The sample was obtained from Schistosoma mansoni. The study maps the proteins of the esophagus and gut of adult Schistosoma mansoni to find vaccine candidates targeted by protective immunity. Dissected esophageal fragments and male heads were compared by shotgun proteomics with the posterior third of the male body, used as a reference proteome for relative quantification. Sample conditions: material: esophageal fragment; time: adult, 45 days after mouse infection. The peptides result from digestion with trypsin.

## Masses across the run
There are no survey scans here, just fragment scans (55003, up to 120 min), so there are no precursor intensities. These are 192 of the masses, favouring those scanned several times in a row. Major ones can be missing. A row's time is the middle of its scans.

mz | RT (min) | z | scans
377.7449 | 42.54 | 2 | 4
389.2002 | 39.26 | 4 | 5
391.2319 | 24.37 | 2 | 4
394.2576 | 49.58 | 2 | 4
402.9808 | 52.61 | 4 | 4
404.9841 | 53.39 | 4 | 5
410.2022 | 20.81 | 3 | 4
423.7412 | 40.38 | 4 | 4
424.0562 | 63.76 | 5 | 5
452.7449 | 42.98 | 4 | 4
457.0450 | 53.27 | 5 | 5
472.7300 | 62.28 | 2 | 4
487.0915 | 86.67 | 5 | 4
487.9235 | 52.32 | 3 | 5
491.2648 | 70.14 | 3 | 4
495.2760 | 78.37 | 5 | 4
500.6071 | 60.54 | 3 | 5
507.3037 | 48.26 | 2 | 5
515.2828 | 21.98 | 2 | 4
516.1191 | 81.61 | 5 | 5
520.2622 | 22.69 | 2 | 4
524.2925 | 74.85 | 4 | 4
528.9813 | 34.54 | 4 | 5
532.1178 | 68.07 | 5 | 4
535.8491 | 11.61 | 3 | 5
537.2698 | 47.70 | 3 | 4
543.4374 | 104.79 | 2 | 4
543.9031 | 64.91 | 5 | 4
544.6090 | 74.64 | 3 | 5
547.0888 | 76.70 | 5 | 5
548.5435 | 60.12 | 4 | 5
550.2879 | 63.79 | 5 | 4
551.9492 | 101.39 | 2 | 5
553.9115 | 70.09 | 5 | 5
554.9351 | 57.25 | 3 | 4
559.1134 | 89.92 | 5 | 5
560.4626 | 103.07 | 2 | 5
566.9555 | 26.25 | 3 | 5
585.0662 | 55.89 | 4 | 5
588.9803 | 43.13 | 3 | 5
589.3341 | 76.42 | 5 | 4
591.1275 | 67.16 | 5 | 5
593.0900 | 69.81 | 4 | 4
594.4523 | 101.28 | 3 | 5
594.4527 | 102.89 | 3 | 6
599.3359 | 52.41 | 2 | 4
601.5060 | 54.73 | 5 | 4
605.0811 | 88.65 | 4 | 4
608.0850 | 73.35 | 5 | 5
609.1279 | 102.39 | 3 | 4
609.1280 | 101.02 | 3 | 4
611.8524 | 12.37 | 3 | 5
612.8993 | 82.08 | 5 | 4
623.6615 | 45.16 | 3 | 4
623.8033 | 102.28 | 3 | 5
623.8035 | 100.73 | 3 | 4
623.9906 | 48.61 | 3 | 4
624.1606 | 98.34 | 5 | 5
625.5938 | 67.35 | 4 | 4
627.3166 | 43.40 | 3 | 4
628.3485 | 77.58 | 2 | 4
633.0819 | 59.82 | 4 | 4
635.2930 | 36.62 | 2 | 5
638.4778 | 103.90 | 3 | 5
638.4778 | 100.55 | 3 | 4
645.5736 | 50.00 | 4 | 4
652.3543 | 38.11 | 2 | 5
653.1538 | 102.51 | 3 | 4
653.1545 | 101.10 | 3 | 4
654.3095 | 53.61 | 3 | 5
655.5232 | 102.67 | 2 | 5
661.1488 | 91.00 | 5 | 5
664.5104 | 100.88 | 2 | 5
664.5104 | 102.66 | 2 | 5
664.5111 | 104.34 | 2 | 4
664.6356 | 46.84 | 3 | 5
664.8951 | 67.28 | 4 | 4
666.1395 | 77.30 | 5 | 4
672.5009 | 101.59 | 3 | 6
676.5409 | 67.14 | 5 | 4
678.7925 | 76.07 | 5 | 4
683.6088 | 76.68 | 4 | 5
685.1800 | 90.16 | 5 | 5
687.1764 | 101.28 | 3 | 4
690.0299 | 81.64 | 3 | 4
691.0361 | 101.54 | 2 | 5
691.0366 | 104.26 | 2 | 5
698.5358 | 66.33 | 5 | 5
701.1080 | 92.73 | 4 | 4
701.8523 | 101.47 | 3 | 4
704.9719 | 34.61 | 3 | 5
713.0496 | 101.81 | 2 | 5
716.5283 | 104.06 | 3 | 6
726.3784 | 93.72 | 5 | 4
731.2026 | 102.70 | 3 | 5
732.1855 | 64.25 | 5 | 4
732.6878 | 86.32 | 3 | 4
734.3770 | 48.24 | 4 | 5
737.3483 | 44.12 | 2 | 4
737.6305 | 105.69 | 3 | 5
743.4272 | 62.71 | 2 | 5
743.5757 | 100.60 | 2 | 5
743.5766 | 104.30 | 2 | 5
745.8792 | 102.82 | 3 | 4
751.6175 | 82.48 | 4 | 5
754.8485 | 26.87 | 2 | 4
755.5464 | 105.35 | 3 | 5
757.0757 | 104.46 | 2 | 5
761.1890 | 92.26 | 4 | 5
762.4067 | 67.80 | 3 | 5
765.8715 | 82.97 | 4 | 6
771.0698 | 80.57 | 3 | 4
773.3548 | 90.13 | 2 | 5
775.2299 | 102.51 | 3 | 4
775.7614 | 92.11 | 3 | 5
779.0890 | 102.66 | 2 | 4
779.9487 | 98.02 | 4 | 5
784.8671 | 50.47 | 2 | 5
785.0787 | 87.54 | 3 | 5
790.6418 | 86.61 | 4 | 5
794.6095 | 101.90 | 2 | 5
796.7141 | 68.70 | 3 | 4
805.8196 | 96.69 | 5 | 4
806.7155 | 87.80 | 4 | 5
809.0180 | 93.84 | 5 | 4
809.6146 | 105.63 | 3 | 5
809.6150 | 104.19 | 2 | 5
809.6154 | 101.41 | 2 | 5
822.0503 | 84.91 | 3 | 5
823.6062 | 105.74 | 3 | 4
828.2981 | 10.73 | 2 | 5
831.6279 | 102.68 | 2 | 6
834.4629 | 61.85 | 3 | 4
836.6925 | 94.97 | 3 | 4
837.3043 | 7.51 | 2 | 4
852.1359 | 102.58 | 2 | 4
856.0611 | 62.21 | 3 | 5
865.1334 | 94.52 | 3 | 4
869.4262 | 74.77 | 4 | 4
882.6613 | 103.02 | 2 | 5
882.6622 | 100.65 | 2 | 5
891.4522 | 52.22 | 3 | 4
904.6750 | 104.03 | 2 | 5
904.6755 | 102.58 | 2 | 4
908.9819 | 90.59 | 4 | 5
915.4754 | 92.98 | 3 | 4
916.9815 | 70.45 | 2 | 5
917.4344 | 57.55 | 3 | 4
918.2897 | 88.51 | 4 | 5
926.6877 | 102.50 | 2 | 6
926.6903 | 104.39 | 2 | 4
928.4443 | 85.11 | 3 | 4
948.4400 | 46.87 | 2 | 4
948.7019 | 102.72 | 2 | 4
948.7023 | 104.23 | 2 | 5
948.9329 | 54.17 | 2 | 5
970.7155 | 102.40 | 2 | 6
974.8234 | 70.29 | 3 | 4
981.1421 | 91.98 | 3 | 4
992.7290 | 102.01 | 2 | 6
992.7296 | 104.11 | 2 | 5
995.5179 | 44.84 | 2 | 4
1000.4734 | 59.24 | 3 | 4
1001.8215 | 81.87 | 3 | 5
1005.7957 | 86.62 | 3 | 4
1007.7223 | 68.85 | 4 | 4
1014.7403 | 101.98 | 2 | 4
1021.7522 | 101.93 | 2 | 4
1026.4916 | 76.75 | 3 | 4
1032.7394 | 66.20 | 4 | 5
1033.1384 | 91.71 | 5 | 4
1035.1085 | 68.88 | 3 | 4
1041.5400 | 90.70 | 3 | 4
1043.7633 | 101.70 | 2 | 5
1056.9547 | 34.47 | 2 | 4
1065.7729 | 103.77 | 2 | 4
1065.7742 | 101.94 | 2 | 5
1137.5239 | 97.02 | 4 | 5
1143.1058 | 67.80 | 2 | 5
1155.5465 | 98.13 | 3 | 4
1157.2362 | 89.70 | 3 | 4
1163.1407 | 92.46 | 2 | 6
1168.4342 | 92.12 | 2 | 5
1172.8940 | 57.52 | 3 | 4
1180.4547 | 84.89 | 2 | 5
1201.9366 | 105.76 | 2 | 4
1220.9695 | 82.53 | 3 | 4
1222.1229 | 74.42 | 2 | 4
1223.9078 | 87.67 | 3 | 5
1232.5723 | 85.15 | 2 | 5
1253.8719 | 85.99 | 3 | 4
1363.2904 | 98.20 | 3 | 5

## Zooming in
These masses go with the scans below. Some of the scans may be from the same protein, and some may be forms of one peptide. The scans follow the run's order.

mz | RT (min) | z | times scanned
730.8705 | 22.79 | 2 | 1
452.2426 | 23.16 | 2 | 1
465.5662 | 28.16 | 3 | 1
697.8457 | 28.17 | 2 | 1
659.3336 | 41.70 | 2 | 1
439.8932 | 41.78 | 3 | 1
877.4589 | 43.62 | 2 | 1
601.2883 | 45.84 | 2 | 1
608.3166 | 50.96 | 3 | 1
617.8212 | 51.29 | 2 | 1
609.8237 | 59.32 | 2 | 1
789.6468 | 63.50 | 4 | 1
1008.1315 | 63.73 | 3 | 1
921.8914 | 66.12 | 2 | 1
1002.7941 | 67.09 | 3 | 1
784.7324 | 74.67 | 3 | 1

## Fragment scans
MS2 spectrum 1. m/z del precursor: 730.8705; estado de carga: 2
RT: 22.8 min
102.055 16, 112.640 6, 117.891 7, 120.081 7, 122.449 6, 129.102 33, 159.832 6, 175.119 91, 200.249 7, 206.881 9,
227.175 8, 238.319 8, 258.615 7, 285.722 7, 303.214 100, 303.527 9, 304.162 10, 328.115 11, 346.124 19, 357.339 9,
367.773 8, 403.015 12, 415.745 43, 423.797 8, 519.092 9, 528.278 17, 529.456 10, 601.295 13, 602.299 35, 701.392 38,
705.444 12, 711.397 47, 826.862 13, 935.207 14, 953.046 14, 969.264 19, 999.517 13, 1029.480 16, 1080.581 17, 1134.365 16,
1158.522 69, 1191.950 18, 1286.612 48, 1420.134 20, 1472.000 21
Fragment ions: y1 = 175.119, y2 = 303.214, y6++ = 415.745, b3 = 346.124, b9 = 1029.480, b10 = 1158.522, b11 = 1286.612, y8-NH3 = 999.517, b3-H2O = 328.115, a1 = 102.055, internal-LREE = 528.278
Likeliest peptide: ESEVADLREEKR (confidence 90%)
Protein: Tyrosinase_Cu-bd domain-containing protein (A0A5K4F665)

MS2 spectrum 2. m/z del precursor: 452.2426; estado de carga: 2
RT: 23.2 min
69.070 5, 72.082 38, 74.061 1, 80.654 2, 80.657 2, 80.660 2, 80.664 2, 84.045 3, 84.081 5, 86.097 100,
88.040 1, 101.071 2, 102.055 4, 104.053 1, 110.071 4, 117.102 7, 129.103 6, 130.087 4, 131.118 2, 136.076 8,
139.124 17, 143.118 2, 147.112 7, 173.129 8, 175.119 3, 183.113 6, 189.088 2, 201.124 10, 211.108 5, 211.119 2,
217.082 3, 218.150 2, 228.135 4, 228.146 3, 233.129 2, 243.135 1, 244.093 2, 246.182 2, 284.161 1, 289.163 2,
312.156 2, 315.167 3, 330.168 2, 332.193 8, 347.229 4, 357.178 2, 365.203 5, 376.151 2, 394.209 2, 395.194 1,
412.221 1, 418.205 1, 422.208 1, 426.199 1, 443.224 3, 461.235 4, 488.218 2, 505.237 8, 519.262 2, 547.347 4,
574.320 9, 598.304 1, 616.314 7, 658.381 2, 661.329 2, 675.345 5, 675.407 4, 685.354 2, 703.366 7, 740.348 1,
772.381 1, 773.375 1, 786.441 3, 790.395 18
Fragment ions: y1 = 147.112, y2 = 218.150, y3 = 332.193, y4 = 461.235, y5 = 574.320, y6 = 703.366, y7 = 790.395, b2 = 201.124, b3 = 330.168, y1-H2O = 129.103, y1-NH3 = 130.087, y3-NH3 = 315.167, y4-H2O = 443.224, y6-H2O = 685.354, y7-H2O = 772.381, y7-NH3 = 773.375, b2-H2O = 183.113, b3-H2O = 312.156, b7-NH3 = 740.348, a2 = 173.129, internal-SE-CO = 189.088, internal-SE = 217.082, internal-EL = 243.135, internal-EN = 244.093, internal-LEN = 357.178, Imm-E-H2O = 84.045, Imm-K-NH3 = 84.081, Imm-L/I = 86.097, Imm-E = 102.055
Likeliest peptide: ISELENAK (confidence 99%)
Protein: Tyrosinase_Cu-bd domain-containing protein (A0A5K4F665)

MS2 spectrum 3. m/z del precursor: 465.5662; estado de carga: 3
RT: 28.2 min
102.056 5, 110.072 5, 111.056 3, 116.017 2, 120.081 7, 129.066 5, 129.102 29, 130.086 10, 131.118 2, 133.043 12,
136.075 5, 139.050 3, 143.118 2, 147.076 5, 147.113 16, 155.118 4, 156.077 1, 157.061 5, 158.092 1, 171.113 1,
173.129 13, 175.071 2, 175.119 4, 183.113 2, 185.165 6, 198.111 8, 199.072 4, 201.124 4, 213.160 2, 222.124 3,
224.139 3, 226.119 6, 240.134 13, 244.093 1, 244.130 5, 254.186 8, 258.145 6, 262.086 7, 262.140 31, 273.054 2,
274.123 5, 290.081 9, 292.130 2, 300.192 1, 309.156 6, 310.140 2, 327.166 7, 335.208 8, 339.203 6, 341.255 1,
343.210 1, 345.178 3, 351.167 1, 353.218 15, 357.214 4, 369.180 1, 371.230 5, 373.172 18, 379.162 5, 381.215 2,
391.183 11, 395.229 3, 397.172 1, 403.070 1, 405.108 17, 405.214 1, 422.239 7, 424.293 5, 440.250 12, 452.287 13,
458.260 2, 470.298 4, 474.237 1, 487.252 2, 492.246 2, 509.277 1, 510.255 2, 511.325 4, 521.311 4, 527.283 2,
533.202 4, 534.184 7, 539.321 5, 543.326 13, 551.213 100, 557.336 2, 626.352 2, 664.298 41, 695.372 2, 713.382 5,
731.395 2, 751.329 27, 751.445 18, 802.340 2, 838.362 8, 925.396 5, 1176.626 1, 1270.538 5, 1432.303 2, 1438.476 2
Fragment ions: y1 = 147.113, y2 = 262.140, y3 = 391.183, y4 = 551.213, y5 = 664.298, y6 = 751.329, y7 = 838.362, y8 = 925.396, b2 = 258.145, b3 = 371.230, b4 = 470.298, b7 = 731.395, y1-H2O = 129.102, y1-NH3 = 130.086, y2-H2O = 244.130, y3-H2O = 373.172, y4-H2O = 533.202, y4-NH3 = 534.184, b2-H2O = 240.134, b3-H2O = 353.218, b4-H2O = 452.287, b5-H2O = 539.321, b6-H2O = 626.352, b7-H2O = 713.382, a1 = 102.056, internal-SS-CO = 147.076, internal-SS-H2O = 157.061, internal-SL-CO = 173.129, internal-SS = 175.071, internal-SL-H2O = 183.113, internal-LV-CO = 185.165, internal-SL = 201.124, internal-LV = 213.160, internal-C[Carbamidomethyl]E-CO = 262.086, internal-LC[Carbamidomethyl] = 274.123, internal-C[Carbamidomethyl]E = 290.081, internal-LVS = 300.192, internal-KLV = 341.255, internal-C[Carbamidomethyl]ED = 405.108, Imm-C(cam) = 133.043
Likeliest peptide: EKLVSSSLC[Carbamidomethyl]EDK (confidence 99%)
Protein: Tyrosinase_Cu-bd domain-containing protein (A0A5K4F665)

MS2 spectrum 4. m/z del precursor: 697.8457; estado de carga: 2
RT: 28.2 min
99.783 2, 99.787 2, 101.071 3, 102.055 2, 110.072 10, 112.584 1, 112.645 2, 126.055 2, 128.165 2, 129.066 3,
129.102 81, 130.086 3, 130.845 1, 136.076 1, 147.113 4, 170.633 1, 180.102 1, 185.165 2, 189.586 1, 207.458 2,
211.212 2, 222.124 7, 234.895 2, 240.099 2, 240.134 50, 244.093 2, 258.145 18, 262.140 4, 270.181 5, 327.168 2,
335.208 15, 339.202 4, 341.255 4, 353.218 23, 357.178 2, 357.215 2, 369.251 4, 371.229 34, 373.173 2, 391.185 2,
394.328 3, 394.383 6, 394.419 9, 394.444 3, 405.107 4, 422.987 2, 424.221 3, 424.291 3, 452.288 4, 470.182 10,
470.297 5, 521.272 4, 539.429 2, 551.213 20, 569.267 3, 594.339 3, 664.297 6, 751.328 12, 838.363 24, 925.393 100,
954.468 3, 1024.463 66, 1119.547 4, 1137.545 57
The same neutral mass as scan 3, in a different charge state and at about the same time. The peaks in common include that scan's y1, y2, y3, y4, y5, y6, y7 and y8.
Fragment ions: y1 = 147.113, y2 = 262.140, y3 = 391.185, y4 = 551.213, y5 = 664.297, y6 = 751.328, y7 = 838.363, y8 = 925.393, y9 = 1024.463, y10 = 1137.545, b2 = 258.145, b3 = 371.229, b4 = 470.297, y1-H2O = 129.102, y1-NH3 = 130.086, y3-H2O = 373.173, b2-H2O = 240.134, b3-H2O = 353.218, b4-H2O = 452.288, a1 = 102.055, internal-KLV = 341.255, internal-C[Carbamidomethyl]ED = 405.107
Likeliest peptide: EKLVSSSLC[Carbamidomethyl]EDK (confidence 99%)
Protein: Tyrosinase_Cu-bd domain-containing protein (A0A5K4F665)

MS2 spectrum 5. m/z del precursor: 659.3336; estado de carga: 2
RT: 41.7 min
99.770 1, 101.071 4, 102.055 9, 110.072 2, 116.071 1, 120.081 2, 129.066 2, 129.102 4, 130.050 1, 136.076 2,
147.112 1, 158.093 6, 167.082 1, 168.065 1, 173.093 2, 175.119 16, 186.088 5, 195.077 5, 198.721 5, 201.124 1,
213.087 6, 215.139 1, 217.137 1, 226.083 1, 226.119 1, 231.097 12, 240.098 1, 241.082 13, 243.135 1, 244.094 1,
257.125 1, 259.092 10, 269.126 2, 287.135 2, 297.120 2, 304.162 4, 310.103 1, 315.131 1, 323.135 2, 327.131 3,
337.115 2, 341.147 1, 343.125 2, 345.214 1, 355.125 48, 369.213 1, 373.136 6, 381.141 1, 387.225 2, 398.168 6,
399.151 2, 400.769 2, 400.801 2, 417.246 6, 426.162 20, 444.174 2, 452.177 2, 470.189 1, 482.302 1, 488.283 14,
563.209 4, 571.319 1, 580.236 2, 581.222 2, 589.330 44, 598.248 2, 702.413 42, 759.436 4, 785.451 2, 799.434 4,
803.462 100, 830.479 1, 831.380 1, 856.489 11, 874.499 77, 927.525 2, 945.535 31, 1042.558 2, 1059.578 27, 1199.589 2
Fragment ions: y1 = 175.119, y2 = 304.162, y3 = 417.246, y4 = 488.283, y5 = 589.330, y6 = 702.413, y7 = 803.462, y8 = 874.499, y9 = 945.535, y10 = 1059.578, b2 = 259.092, b3 = 373.136, b4 = 444.174, y1-NH3 = 158.093, y2-NH3 = 287.135, y5-H2O = 571.319, y7-H2O = 785.451, y8-H2O = 856.489, y9-H2O = 927.525, y10-NH3 = 1042.558, b2-H2O = 241.082, b3-H2O = 355.125, b4-H2O = 426.162, b6-H2O = 598.248, a1 = 102.055, a2 = 231.097, internal-AT = 173.093, internal-NA = 186.088, internal-TL = 215.139, internal-EN-H2O = 226.083, internal-LE = 243.135, internal-EN = 244.094, internal-NAA = 257.125, internal-ENA-H2O = 297.120, internal-ENA = 315.131, internal-ATLT = 387.225
Likeliest peptide: EENAATLTALER (confidence 99%)
Protein: Tyrosinase_Cu-bd domain-containing protein (A0A5K4F665)

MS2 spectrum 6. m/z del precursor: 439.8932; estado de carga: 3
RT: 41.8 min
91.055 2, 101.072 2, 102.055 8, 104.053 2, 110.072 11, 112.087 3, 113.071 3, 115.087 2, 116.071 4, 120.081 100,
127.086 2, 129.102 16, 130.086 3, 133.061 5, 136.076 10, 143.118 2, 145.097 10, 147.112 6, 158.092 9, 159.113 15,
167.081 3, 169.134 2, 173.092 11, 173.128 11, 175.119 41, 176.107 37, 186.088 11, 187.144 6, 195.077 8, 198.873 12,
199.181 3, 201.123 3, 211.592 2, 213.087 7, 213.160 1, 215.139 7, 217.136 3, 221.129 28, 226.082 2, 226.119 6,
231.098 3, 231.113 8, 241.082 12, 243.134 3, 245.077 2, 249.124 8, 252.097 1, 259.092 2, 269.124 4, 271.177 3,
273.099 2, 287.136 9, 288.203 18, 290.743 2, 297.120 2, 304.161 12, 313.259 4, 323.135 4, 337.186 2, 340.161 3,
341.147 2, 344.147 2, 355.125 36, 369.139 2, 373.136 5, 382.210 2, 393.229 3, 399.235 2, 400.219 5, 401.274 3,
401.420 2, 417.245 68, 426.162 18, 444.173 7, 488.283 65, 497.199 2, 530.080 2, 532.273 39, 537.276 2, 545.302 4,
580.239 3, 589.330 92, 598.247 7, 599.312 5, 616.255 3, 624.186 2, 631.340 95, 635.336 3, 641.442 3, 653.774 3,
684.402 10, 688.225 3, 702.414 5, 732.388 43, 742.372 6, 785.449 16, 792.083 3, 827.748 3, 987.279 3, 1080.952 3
Same neutral mass as scan 5, at another charge and at about the same time. Recurring here: that scan's b3, b4, y1, y2, y3, y4, y5 and y6.
Fragment ions: y1 = 175.119, y2 = 304.161, y3 = 417.245, y4 = 488.283, y5 = 589.330, y6 = 702.414, b2 = 259.092, b3 = 373.136, b4 = 444.173, b6 = 616.255, y1-NH3 = 158.092, y2-NH3 = 287.136, y3-H2O = 399.235, y3-NH3 = 400.219, y6-H2O = 684.402, y7-H2O = 785.449, y7-H2O++ = 393.229, b2-H2O = 241.082, b3-H2O = 355.125, b4-H2O = 426.162, b5-H2O = 497.199, b6-H2O = 598.247, a1 = 102.055, a2 = 231.098, Imm-R-NH3 = 112.087
Likeliest peptide: EENAATLTALER (confidence 99%)
Protein: Tyrosinase_Cu-bd domain-containing protein (A0A5K4F665)

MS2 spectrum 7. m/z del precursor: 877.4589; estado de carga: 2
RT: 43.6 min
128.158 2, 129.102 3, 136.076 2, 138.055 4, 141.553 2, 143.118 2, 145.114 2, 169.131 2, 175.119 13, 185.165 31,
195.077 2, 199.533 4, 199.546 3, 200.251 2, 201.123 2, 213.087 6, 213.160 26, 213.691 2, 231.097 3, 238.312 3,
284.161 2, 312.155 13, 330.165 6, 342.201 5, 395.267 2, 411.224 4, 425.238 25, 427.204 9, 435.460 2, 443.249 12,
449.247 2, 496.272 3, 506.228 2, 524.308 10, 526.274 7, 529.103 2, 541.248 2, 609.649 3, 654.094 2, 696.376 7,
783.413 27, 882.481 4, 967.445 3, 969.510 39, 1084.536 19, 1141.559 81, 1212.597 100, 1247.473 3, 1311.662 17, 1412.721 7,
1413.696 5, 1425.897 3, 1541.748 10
Fragment ions: y1 = 175.119, y3 = 427.204, y4 = 526.274, y6 = 696.376, y7 = 783.413, y8 = 882.481, y9 = 969.510, y10 = 1084.536, y11 = 1141.559, y12 = 1212.597, y13 = 1311.662, y14 = 1412.721, y15 = 1541.748, b2 = 213.160, b3 = 342.201, b4 = 443.249, b4-H2O = 425.238, b5-H2O = 524.308, a2 = 185.165, internal-TV = 201.123, internal-ET-H2O = 213.087, internal-ET = 231.097, internal-VET-H2O = 312.155, internal-VET = 330.165
Likeliest peptide: LVETVAGDSVSGIVHDR (confidence 99%)
Protein: Tyrosinase_Cu-bd domain-containing protein (A0A5K4F665)

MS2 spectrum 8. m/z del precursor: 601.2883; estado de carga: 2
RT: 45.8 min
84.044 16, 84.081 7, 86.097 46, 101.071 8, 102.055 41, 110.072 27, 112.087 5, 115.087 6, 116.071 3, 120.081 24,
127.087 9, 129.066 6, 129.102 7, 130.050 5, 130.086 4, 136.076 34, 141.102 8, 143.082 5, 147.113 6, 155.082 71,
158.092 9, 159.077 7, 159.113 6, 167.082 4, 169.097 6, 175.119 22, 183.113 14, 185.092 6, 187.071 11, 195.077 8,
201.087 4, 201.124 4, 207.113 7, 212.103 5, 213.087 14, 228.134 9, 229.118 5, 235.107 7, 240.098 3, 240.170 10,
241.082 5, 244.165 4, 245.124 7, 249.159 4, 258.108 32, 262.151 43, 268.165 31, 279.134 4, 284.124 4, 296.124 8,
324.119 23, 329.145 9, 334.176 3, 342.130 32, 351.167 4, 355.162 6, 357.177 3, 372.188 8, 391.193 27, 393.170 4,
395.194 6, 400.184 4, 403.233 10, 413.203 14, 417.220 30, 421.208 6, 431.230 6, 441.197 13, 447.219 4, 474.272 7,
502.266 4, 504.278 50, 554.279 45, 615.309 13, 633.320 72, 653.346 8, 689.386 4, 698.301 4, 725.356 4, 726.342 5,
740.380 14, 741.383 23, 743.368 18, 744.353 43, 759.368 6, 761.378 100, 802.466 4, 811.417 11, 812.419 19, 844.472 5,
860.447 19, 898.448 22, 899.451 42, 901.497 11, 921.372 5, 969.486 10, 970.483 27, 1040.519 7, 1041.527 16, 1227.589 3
Fragment ions: y1 = 175.119, y2 = 262.151, y3 = 391.193, y4 = 504.278, y5 = 633.320, y6 = 761.378, y7 = 860.447, b2 = 213.087, b3 = 342.130, b4 = 441.197, b6 = 698.301, y1-NH3 = 158.092, y2-NH3 = 245.124, y5-H2O = 615.309, y6-H2O = 743.368, y6-NH3 = 744.353, y6-H2O++ = 372.188, b2-H2O = 195.077, b3-H2O = 324.119, a1 = 84.044, a2 = 185.092, a4 = 413.203, internal-EV-CO = 201.124, internal-VQ = 228.134, internal-EV = 229.118, internal-QE-H2O = 240.098, internal-QE = 258.108, internal-EVQ = 357.177, Imm-L/I = 86.097, Imm-Q = 101.071, Imm-E = 102.055, Imm-R-NH3 = 112.087
Likeliest peptide: [Gln->pyro-Glu]-QTEVQELESR (confidence 99%)
Protein: Tyrosinase_Cu-bd domain-containing protein (A0A5K4F665)

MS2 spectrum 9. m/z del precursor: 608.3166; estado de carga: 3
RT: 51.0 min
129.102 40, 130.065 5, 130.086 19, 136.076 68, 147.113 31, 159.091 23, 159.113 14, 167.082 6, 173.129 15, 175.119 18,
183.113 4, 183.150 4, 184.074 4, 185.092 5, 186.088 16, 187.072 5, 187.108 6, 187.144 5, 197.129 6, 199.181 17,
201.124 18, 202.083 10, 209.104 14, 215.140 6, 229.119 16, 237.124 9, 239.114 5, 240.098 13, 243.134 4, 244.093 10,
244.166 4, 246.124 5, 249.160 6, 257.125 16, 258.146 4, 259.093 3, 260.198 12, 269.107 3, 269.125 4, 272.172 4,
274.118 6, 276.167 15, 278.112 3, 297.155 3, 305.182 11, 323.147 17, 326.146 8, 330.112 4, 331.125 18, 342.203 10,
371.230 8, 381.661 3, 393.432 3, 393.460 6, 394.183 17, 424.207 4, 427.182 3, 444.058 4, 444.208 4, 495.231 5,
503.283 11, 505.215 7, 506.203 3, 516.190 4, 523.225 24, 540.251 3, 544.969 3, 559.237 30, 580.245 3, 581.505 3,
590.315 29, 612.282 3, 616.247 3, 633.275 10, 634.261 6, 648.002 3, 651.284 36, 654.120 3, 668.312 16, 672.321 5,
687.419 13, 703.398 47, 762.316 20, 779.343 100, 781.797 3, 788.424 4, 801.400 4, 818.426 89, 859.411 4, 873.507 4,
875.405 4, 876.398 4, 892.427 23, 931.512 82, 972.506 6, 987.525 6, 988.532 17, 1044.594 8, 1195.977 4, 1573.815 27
Fragment ions: y1 = 147.113, y2 = 260.198, y4 = 503.283, y5 = 590.315, y6 = 703.398, y7 = 818.426, y8 = 931.512, y9 = 1044.594, b2 = 186.088, b3 = 323.147, b4 = 394.183, b5 = 523.225, b6 = 651.284, b6++ = 326.146, b7 = 779.343, b8 = 892.427, y1-H2O = 129.102, y1-NH3 = 130.086, y3-H2O = 371.230, y7-NH3 = 801.400, b5-H2O = 505.215, b5-NH3 = 506.203, b6-H2O = 633.275, b6-NH3 = 634.261, b7-NH3 = 762.316, b7-NH3++ = 381.661, b8-NH3 = 875.405, a5 = 495.231, internal-LS-CO = 173.129, internal-LS-H2O = 183.113, internal-SN-H2O = 184.074, internal-LS = 201.124, internal-SN = 202.083, internal-HA = 209.104, internal-EI-CO = 215.140, internal-ID = 229.119, internal-EI = 243.134, internal-NE = 244.093, internal-QQ = 257.125, internal-SNE = 331.125, internal-IID = 342.203, internal-LSNE = 444.208
Likeliest peptide: ANHAEQQIIDLSNEIK (confidence 99%)
Protein: Tyrosinase_Cu-bd domain-containing protein (A0A5K4F665)

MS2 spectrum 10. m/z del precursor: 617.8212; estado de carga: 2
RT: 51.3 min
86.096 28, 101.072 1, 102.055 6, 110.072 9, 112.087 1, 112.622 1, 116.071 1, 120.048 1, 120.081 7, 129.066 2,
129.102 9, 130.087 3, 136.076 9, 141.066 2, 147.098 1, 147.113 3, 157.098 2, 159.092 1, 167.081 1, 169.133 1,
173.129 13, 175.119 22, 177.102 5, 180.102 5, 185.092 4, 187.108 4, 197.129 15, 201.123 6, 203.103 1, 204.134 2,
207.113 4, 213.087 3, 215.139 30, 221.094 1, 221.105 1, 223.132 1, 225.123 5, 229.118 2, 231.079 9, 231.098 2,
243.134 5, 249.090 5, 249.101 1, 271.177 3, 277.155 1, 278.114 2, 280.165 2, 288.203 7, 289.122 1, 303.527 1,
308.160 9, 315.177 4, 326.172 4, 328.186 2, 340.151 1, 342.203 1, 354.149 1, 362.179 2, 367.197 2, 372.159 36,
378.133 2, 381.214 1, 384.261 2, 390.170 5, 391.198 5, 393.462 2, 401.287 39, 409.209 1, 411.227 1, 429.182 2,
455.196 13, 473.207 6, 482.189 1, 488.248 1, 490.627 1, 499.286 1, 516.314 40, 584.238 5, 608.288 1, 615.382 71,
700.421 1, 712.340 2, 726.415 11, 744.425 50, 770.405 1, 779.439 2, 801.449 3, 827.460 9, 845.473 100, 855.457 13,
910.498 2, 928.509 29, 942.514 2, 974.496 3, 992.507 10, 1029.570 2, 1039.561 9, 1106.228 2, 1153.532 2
Fragment ions: y1 = 175.119, y2 = 288.203, y3 = 401.287, y4 = 516.314, y5 = 615.382, y6 = 744.425, y7 = 845.473, y8 = 992.507, b2 = 243.134, b3 = 390.170, y2-NH3 = 271.177, y3-NH3 = 384.261, y4-NH3 = 499.286, y6-H2O = 726.415, y7-H2O = 827.460, y8-CH4SO = 928.509, y8-H2O = 974.496, y8-NH3++ = 488.248, b2-H2O = 225.123, b3-CH4SO = 326.172, b3-H2O = 372.159, b4-H2O = 473.207, a1 = 102.055, a2 = 215.139, internal-EV-CO = 201.123, internal-TE-CO = 203.103, internal-TE-H2O = 213.087, internal-M[Oxidation]T-CO = 221.094, internal-EV = 229.118, internal-M[Oxidation]T-H2O = 231.079, internal-TE = 231.098, internal-M[Oxidation]T = 249.090, internal-VDL = 328.186, internal-DLL = 342.203, internal-M[Oxidation]TE = 378.133, Imm-L/I = 86.096, Imm-R-NH3 = 112.087
Likeliest peptide: ELM[Oxidation]TEVDLLR (confidence 99%)
Protein: Tyrosinase_Cu-bd domain-containing protein (A0A5K4F665)

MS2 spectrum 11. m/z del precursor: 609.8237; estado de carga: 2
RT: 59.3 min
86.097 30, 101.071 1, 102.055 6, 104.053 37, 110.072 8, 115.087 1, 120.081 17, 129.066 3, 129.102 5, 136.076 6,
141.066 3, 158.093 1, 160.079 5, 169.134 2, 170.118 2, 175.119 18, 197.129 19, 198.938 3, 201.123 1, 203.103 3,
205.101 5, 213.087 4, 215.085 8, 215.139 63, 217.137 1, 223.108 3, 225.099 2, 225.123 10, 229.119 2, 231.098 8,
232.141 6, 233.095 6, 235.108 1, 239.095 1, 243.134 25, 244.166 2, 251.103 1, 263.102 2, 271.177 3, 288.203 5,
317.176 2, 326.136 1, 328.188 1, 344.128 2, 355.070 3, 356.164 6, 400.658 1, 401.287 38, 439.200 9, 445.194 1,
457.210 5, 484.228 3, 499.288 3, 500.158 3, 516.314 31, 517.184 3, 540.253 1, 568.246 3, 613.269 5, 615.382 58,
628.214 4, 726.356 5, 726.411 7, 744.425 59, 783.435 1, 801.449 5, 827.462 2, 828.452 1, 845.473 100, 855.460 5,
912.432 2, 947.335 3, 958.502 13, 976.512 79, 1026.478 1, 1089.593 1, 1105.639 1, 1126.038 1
Against scan 10, this peptide measures about 15.99 Da lighter. Recurring here: scan 10's b2, y1, y2, y3, y4, y5, y6 and y7. Shifted by that mass: scan 10's y8 to 976.512.
Fragment ions: y1 = 175.119, y2 = 288.203, y3 = 401.287, y4 = 516.314, y5 = 615.382, y6 = 744.425, y7 = 845.473, y8 = 976.512, y9 = 1089.593, b2 = 243.134, y1-NH3 = 158.093, y2-NH3 = 271.177, y4-NH3 = 499.288, y6-H2O = 726.411, y7-H2O = 827.462, y7-NH3 = 828.452, y8-H2O = 958.502, b2-H2O = 225.123, b3-H2O = 356.164, b4-H2O = 457.210, a1 = 102.055, a2 = 215.139, internal-EV-CO = 201.123, internal-TE-CO = 203.103, internal-MT-CO = 205.101, internal-TE-H2O = 213.087, internal-MT-H2O = 215.085, internal-EV = 229.119, internal-TE = 231.098, internal-MT = 233.095, internal-VDL = 328.188, internal-TEVD = 445.194, Imm-L/I = 86.097, Imm-M = 104.053
Likeliest peptide: ELMTEVDLLR (confidence 99%)
Protein: Tyrosinase_Cu-bd domain-containing protein (A0A5K4F665)

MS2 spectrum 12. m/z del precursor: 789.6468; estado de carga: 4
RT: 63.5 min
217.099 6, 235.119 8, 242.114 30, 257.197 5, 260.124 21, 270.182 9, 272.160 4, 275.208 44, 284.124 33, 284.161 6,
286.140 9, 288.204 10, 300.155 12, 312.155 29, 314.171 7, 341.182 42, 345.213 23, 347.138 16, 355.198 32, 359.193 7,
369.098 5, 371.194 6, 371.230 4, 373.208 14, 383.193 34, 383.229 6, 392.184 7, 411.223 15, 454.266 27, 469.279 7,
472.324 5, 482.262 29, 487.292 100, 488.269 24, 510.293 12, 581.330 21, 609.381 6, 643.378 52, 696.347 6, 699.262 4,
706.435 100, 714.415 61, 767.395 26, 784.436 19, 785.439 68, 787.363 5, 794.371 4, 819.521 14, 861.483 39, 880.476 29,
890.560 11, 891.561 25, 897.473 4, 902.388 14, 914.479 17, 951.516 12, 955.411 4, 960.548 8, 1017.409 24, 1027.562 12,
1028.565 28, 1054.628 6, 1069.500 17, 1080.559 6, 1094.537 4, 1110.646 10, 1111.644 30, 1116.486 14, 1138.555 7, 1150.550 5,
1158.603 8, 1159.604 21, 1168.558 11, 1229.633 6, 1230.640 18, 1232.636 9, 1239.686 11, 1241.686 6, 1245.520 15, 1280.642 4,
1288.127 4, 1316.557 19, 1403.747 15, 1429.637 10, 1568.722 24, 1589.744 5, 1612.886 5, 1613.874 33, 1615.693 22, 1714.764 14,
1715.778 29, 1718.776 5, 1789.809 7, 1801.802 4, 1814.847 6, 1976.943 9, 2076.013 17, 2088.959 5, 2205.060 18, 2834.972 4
Fragment ions: y2 = 275.208, y4 = 487.292, y6 = 643.378, y7 = 714.415, y8 = 861.483, y9 = 960.548, y10+++ = 359.193, y18 = 1976.943, y19 = 2076.013, y20 = 2205.060, y21++ = 1138.555, y24++ = 1288.127, b3 = 284.124, b4 = 383.193, b5 = 482.262, b6 = 581.330, b8 = 767.395, b9 = 880.476, b10 = 951.516, b11 = 1080.559, y2-H2O = 257.197, y3-NH3 = 373.208, y4-H2O = 469.279, a4 = 355.198, a5 = 454.266, internal-VGE = 286.140, internal-GEL = 300.155, internal-PDV = 312.155, internal-DVV = 314.171, internal-PDK = 341.182, internal-GELA = 371.194, internal-PDVV = 411.223, internal-PDVVV = 510.293
Likeliest peptide: APDVVVGELAEVDDTDRVEADVFAGVPDKK (confidence 99%)
Protein: Tyrosinase_Cu-bd domain-containing protein (A0A5K4F665)
Likely interfering peptide: TTGIVLDSGDGVSHTVPIYEGYALPHAILR [z=4] - b3 = 260.124, y2 = 288.204, y4 = 472.324, y5 = 609.381, y6 = 706.435, y7 = 819.521, y8 = 890.560, y10 = 1110.646, y11 = 1239.686, y14 = 1612.886

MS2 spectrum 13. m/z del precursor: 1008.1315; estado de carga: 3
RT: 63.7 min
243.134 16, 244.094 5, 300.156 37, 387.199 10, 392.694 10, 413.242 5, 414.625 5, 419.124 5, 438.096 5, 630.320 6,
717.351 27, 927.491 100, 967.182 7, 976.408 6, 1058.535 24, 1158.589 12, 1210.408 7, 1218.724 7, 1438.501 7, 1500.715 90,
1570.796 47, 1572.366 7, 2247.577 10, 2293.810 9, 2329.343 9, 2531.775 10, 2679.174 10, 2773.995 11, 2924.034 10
Fragment ions: y3 = 387.199, y6 = 630.320, y7 = 717.351, y9 = 927.491, y10 = 1058.535, y14 = 1500.715, b3 = 300.156, b4 = 413.242, internal-EL = 243.134, internal-C[Carbamidomethyl]EE = 419.124
Likeliest peptide: LGELEGVM[Oxidation]MC[Carbamidomethyl]EEKPMDVMPLSSGVPDR (confidence 45%); alternatively LGELEGVMM[Oxidation]C[Carbamidomethyl]EEKPMDVMPLSSGVPDR (confidence 40%)
Protein: Tyrosinase_Cu-bd domain-containing protein (A0A5K4F665)

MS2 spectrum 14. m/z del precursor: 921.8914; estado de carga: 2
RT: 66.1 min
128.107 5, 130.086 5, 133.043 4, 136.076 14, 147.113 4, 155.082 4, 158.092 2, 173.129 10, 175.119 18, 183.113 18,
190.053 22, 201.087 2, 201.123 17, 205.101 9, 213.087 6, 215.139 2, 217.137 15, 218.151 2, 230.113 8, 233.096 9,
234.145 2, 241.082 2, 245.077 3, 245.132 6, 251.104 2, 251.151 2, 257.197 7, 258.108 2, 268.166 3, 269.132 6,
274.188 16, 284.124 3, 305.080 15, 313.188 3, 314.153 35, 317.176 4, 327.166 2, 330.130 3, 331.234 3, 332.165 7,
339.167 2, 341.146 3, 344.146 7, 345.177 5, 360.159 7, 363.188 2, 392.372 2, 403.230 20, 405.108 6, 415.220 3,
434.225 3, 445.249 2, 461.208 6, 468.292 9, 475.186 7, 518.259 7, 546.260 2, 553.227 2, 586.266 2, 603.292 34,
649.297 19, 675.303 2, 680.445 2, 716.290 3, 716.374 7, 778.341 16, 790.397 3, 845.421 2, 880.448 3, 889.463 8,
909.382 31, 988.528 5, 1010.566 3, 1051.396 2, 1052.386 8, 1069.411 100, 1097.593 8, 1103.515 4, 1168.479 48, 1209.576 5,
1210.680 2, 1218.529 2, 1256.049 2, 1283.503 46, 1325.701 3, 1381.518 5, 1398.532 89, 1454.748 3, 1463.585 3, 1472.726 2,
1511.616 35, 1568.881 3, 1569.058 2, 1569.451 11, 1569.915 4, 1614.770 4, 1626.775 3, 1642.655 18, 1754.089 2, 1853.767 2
Fragment ions: y1 = 175.119, y2 = 274.188, y3 = 403.230, y4 = 518.259, y5 = 649.297, y6 = 778.341, y7 = 909.382, y8 = 1069.411, y9 = 1168.479, y10 = 1283.503, y11 = 1398.532, y12 = 1511.616, y13 = 1642.655, b2 = 201.123, b3 = 332.165, b4 = 445.249, b6 = 675.303, y1-NH3 = 158.092, y8-H2O = 1051.396, y8-NH3 = 1052.386, y11-NH3 = 1381.518, b2-H2O = 183.113, b3-H2O = 314.153, a2 = 173.129, internal-TM-CO = 205.101, internal-ML-CO = 217.137, internal-TM = 233.096, internal-DE = 245.077, internal-ML = 245.132, internal-DDV = 330.130, internal-LDD = 344.146, internal-MLD = 360.159, internal-TMLD = 461.208, internal-MLDD = 475.186, Imm-C(cam) = 133.043
Likeliest peptide: VTMLDDVC[Carbamidomethyl]MEMDEVR (confidence 99%)
Protein: Tyrosinase_Cu-bd domain-containing protein (A0A5K4F665)
Likely interfering peptide: STVGVAEESGSVAEQETLVVEQVAESK [z=3] - y1 = 147.113, y2 = 234.145, b4 = 345.177, y3 = 363.188, y4 = 434.225, y7 = 790.397, y8 = 889.463, y9 = 988.528, b12 = 1103.515

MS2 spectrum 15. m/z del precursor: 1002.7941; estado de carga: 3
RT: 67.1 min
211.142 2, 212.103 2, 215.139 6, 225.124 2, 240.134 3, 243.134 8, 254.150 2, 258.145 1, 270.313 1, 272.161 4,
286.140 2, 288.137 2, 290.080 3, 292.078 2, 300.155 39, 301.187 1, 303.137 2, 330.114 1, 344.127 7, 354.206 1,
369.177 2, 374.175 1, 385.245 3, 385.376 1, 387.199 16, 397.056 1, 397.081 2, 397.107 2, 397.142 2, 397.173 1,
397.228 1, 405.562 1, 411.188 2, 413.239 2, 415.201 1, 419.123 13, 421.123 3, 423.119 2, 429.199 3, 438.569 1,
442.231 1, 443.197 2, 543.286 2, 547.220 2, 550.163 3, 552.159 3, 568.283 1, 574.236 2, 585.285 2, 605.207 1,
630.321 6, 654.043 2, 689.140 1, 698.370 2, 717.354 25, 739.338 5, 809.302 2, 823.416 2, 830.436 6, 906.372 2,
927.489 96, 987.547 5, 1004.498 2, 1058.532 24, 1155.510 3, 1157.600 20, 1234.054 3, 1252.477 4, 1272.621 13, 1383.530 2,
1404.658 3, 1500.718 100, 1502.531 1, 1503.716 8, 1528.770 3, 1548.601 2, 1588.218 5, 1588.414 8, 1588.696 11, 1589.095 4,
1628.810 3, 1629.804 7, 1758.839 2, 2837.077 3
Fragment ions: y3 = 387.199, y5 = 543.286, y6 = 630.321, y7 = 717.354, y8 = 830.436, y9 = 927.489, y10 = 1058.532, y11 = 1157.600, y12 = 1272.621, y14 = 1500.718, y15 = 1628.810, b3 = 300.155, b4 = 413.239, b7 = 698.370, a3 = 272.161, a4 = 385.245, internal-PL = 211.142, internal-EL-CO = 215.139, internal-EL-H2O = 225.124, internal-EK-H2O = 240.134, internal-EL = 243.134, internal-GVP = 254.150, internal-EK = 258.145, internal-EGV = 286.140, internal-GVM = 288.137, internal-C[Carbamidomethyl]E = 290.080, internal-MC[Carbamidomethyl] = 292.078, internal-PMD = 344.127, internal-GVPD = 369.177, internal-C[Carbamidomethyl]EE = 419.123, internal-MC[Carbamidomethyl]E = 421.123, internal-MMC[Carbamidomethyl] = 423.119, internal-GELE = 429.199, internal-PLSSG = 442.231, internal-PMDV = 443.197, internal-C[Carbamidomethyl]EEK = 547.220, internal-MC[Carbamidomethyl]EE = 550.163, internal-MMC[Carbamidomethyl]E = 552.159, internal-PMDVM = 574.236
Likeliest peptide: LGELEGVMMC[Carbamidomethyl]EEKPMDVMPLSSGVPDR (confidence 98%)
Protein: Tyrosinase_Cu-bd domain-containing protein (A0A5K4F665)

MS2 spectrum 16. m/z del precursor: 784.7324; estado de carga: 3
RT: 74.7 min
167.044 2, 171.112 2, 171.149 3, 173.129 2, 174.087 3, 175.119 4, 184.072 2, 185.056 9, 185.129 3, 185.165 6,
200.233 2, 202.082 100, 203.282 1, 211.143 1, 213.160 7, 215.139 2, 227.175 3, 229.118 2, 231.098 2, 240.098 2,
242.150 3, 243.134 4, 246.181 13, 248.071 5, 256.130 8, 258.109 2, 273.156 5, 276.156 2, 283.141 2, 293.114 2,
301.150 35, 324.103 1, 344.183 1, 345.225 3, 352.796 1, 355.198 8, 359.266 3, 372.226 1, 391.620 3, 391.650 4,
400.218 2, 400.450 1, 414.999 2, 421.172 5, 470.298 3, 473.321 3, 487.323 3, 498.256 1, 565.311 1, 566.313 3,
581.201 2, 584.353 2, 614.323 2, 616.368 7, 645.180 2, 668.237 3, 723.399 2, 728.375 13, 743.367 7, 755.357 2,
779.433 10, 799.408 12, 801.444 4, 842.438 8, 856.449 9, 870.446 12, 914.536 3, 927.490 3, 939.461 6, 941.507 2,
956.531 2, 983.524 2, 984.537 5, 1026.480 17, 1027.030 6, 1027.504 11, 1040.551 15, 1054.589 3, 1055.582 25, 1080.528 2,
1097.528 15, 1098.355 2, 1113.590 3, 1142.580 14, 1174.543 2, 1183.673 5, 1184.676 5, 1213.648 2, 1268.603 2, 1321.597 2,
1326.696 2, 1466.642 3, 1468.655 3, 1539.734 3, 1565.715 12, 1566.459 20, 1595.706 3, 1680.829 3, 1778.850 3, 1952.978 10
Fragment ions: y2 = 246.181, y3 = 359.266, y4 = 487.323, y5 = 616.368, y6 = 779.433, y7 = 939.461, y9 = 1097.528, y16 = 1952.978, b2 = 202.082, b3 = 301.150, b4 = 400.218, b10 = 1142.580, b12 = 1326.696, y4-NH3 = 470.298, b2-H2O = 184.072, b2-NH3 = 185.056, b3-H2O = 283.141, a2 = 174.087, a3 = 273.156, a4 = 372.226, internal-LA = 185.129, internal-IV-CO = 185.165, internal-IV = 213.160, internal-EL-CO = 215.139, internal-EQ-H2O = 240.098, internal-QL = 242.150, internal-EL = 243.134, internal-SC[Carbamidomethyl] = 248.071, internal-EQ = 258.109, internal-YE = 293.114, internal-C[Carbamidomethyl]Y = 324.103, internal-YEQ = 421.172, internal-C[Carbamidomethyl]YEQ = 581.201
Likeliest peptide: SNVVSQLREELASC[Carbamidomethyl]YEQIVK (confidence 99%)
Protein: Tyrosinase_Cu-bd domain-containing protein (A0A5K4F665)

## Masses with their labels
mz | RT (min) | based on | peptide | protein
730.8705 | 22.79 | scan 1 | ESEVADLREEKR | Tyrosinase_Cu-bd domain-containing protein (A0A5K4F665)
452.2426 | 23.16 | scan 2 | ISELENAK | Tyrosinase_Cu-bd domain-containing protein (A0A5K4F665)
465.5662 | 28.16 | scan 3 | EKLVSSSLC[Carbamidomethyl]EDK | Tyrosinase_Cu-bd domain-containing protein (A0A5K4F665)
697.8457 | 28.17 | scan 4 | EKLVSSSLC[Carbamidomethyl]EDK | Tyrosinase_Cu-bd domain-containing protein (A0A5K4F665)
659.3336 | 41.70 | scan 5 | EENAATLTALER | Tyrosinase_Cu-bd domain-containing protein (A0A5K4F665)
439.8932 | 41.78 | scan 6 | EENAATLTALER | Tyrosinase_Cu-bd domain-containing protein (A0A5K4F665)
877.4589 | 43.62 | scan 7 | LVETVAGDSVSGIVHDR | Tyrosinase_Cu-bd domain-containing protein (A0A5K4F665)
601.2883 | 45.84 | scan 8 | [Gln->pyro-Glu]-QTEVQELESR | Tyrosinase_Cu-bd domain-containing protein (A0A5K4F665)
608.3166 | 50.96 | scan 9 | ANHAEQQIIDLSNEIK | Tyrosinase_Cu-bd domain-containing protein (A0A5K4F665)
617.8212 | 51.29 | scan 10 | ELM[Oxidation]TEVDLLR | Tyrosinase_Cu-bd domain-containing protein (A0A5K4F665)
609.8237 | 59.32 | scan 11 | ELMTEVDLLR | Tyrosinase_Cu-bd domain-containing protein (A0A5K4F665)
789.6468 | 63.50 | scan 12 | APDVVVGELAEVDDTDRVEADVFAGVPDKK | Tyrosinase_Cu-bd domain-containing protein (A0A5K4F665)
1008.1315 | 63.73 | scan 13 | LGELEGVM[Oxidation]MC[Carbamidomethyl]EEKPMDVMPLSSGVPDR (site uncertain) | Tyrosinase_Cu-bd domain-containing protein (A0A5K4F665)
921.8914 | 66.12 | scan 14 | VTMLDDVC[Carbamidomethyl]MEMDEVR | Tyrosinase_Cu-bd domain-containing protein (A0A5K4F665)
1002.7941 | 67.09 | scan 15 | LGELEGVMMC[Carbamidomethyl]EEKPMDVMPLSSGVPDR | Tyrosinase_Cu-bd domain-containing protein (A0A5K4F665)
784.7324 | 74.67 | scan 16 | SNVVSQLREELASC[Carbamidomethyl]YEQIVK | Tyrosinase_Cu-bd domain-containing protein (A0A5K4F665)

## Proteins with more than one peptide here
- Scans 1, 2, 3, 4, 5, 6, 7, 8, 9, 10, 11, 12, 13, 14, 15 and 16: 12 peptides of Tyrosinase_Cu-bd domain-containing protein (A0A5K4F665). These scans cover residues 466-481, 1288-1319, 1342-1353, 1433-1444, 1453-1462, 1480-1526, 1587-1594, 1601-1627, 1644-1653 and 1660-1674 of its 7283 residues.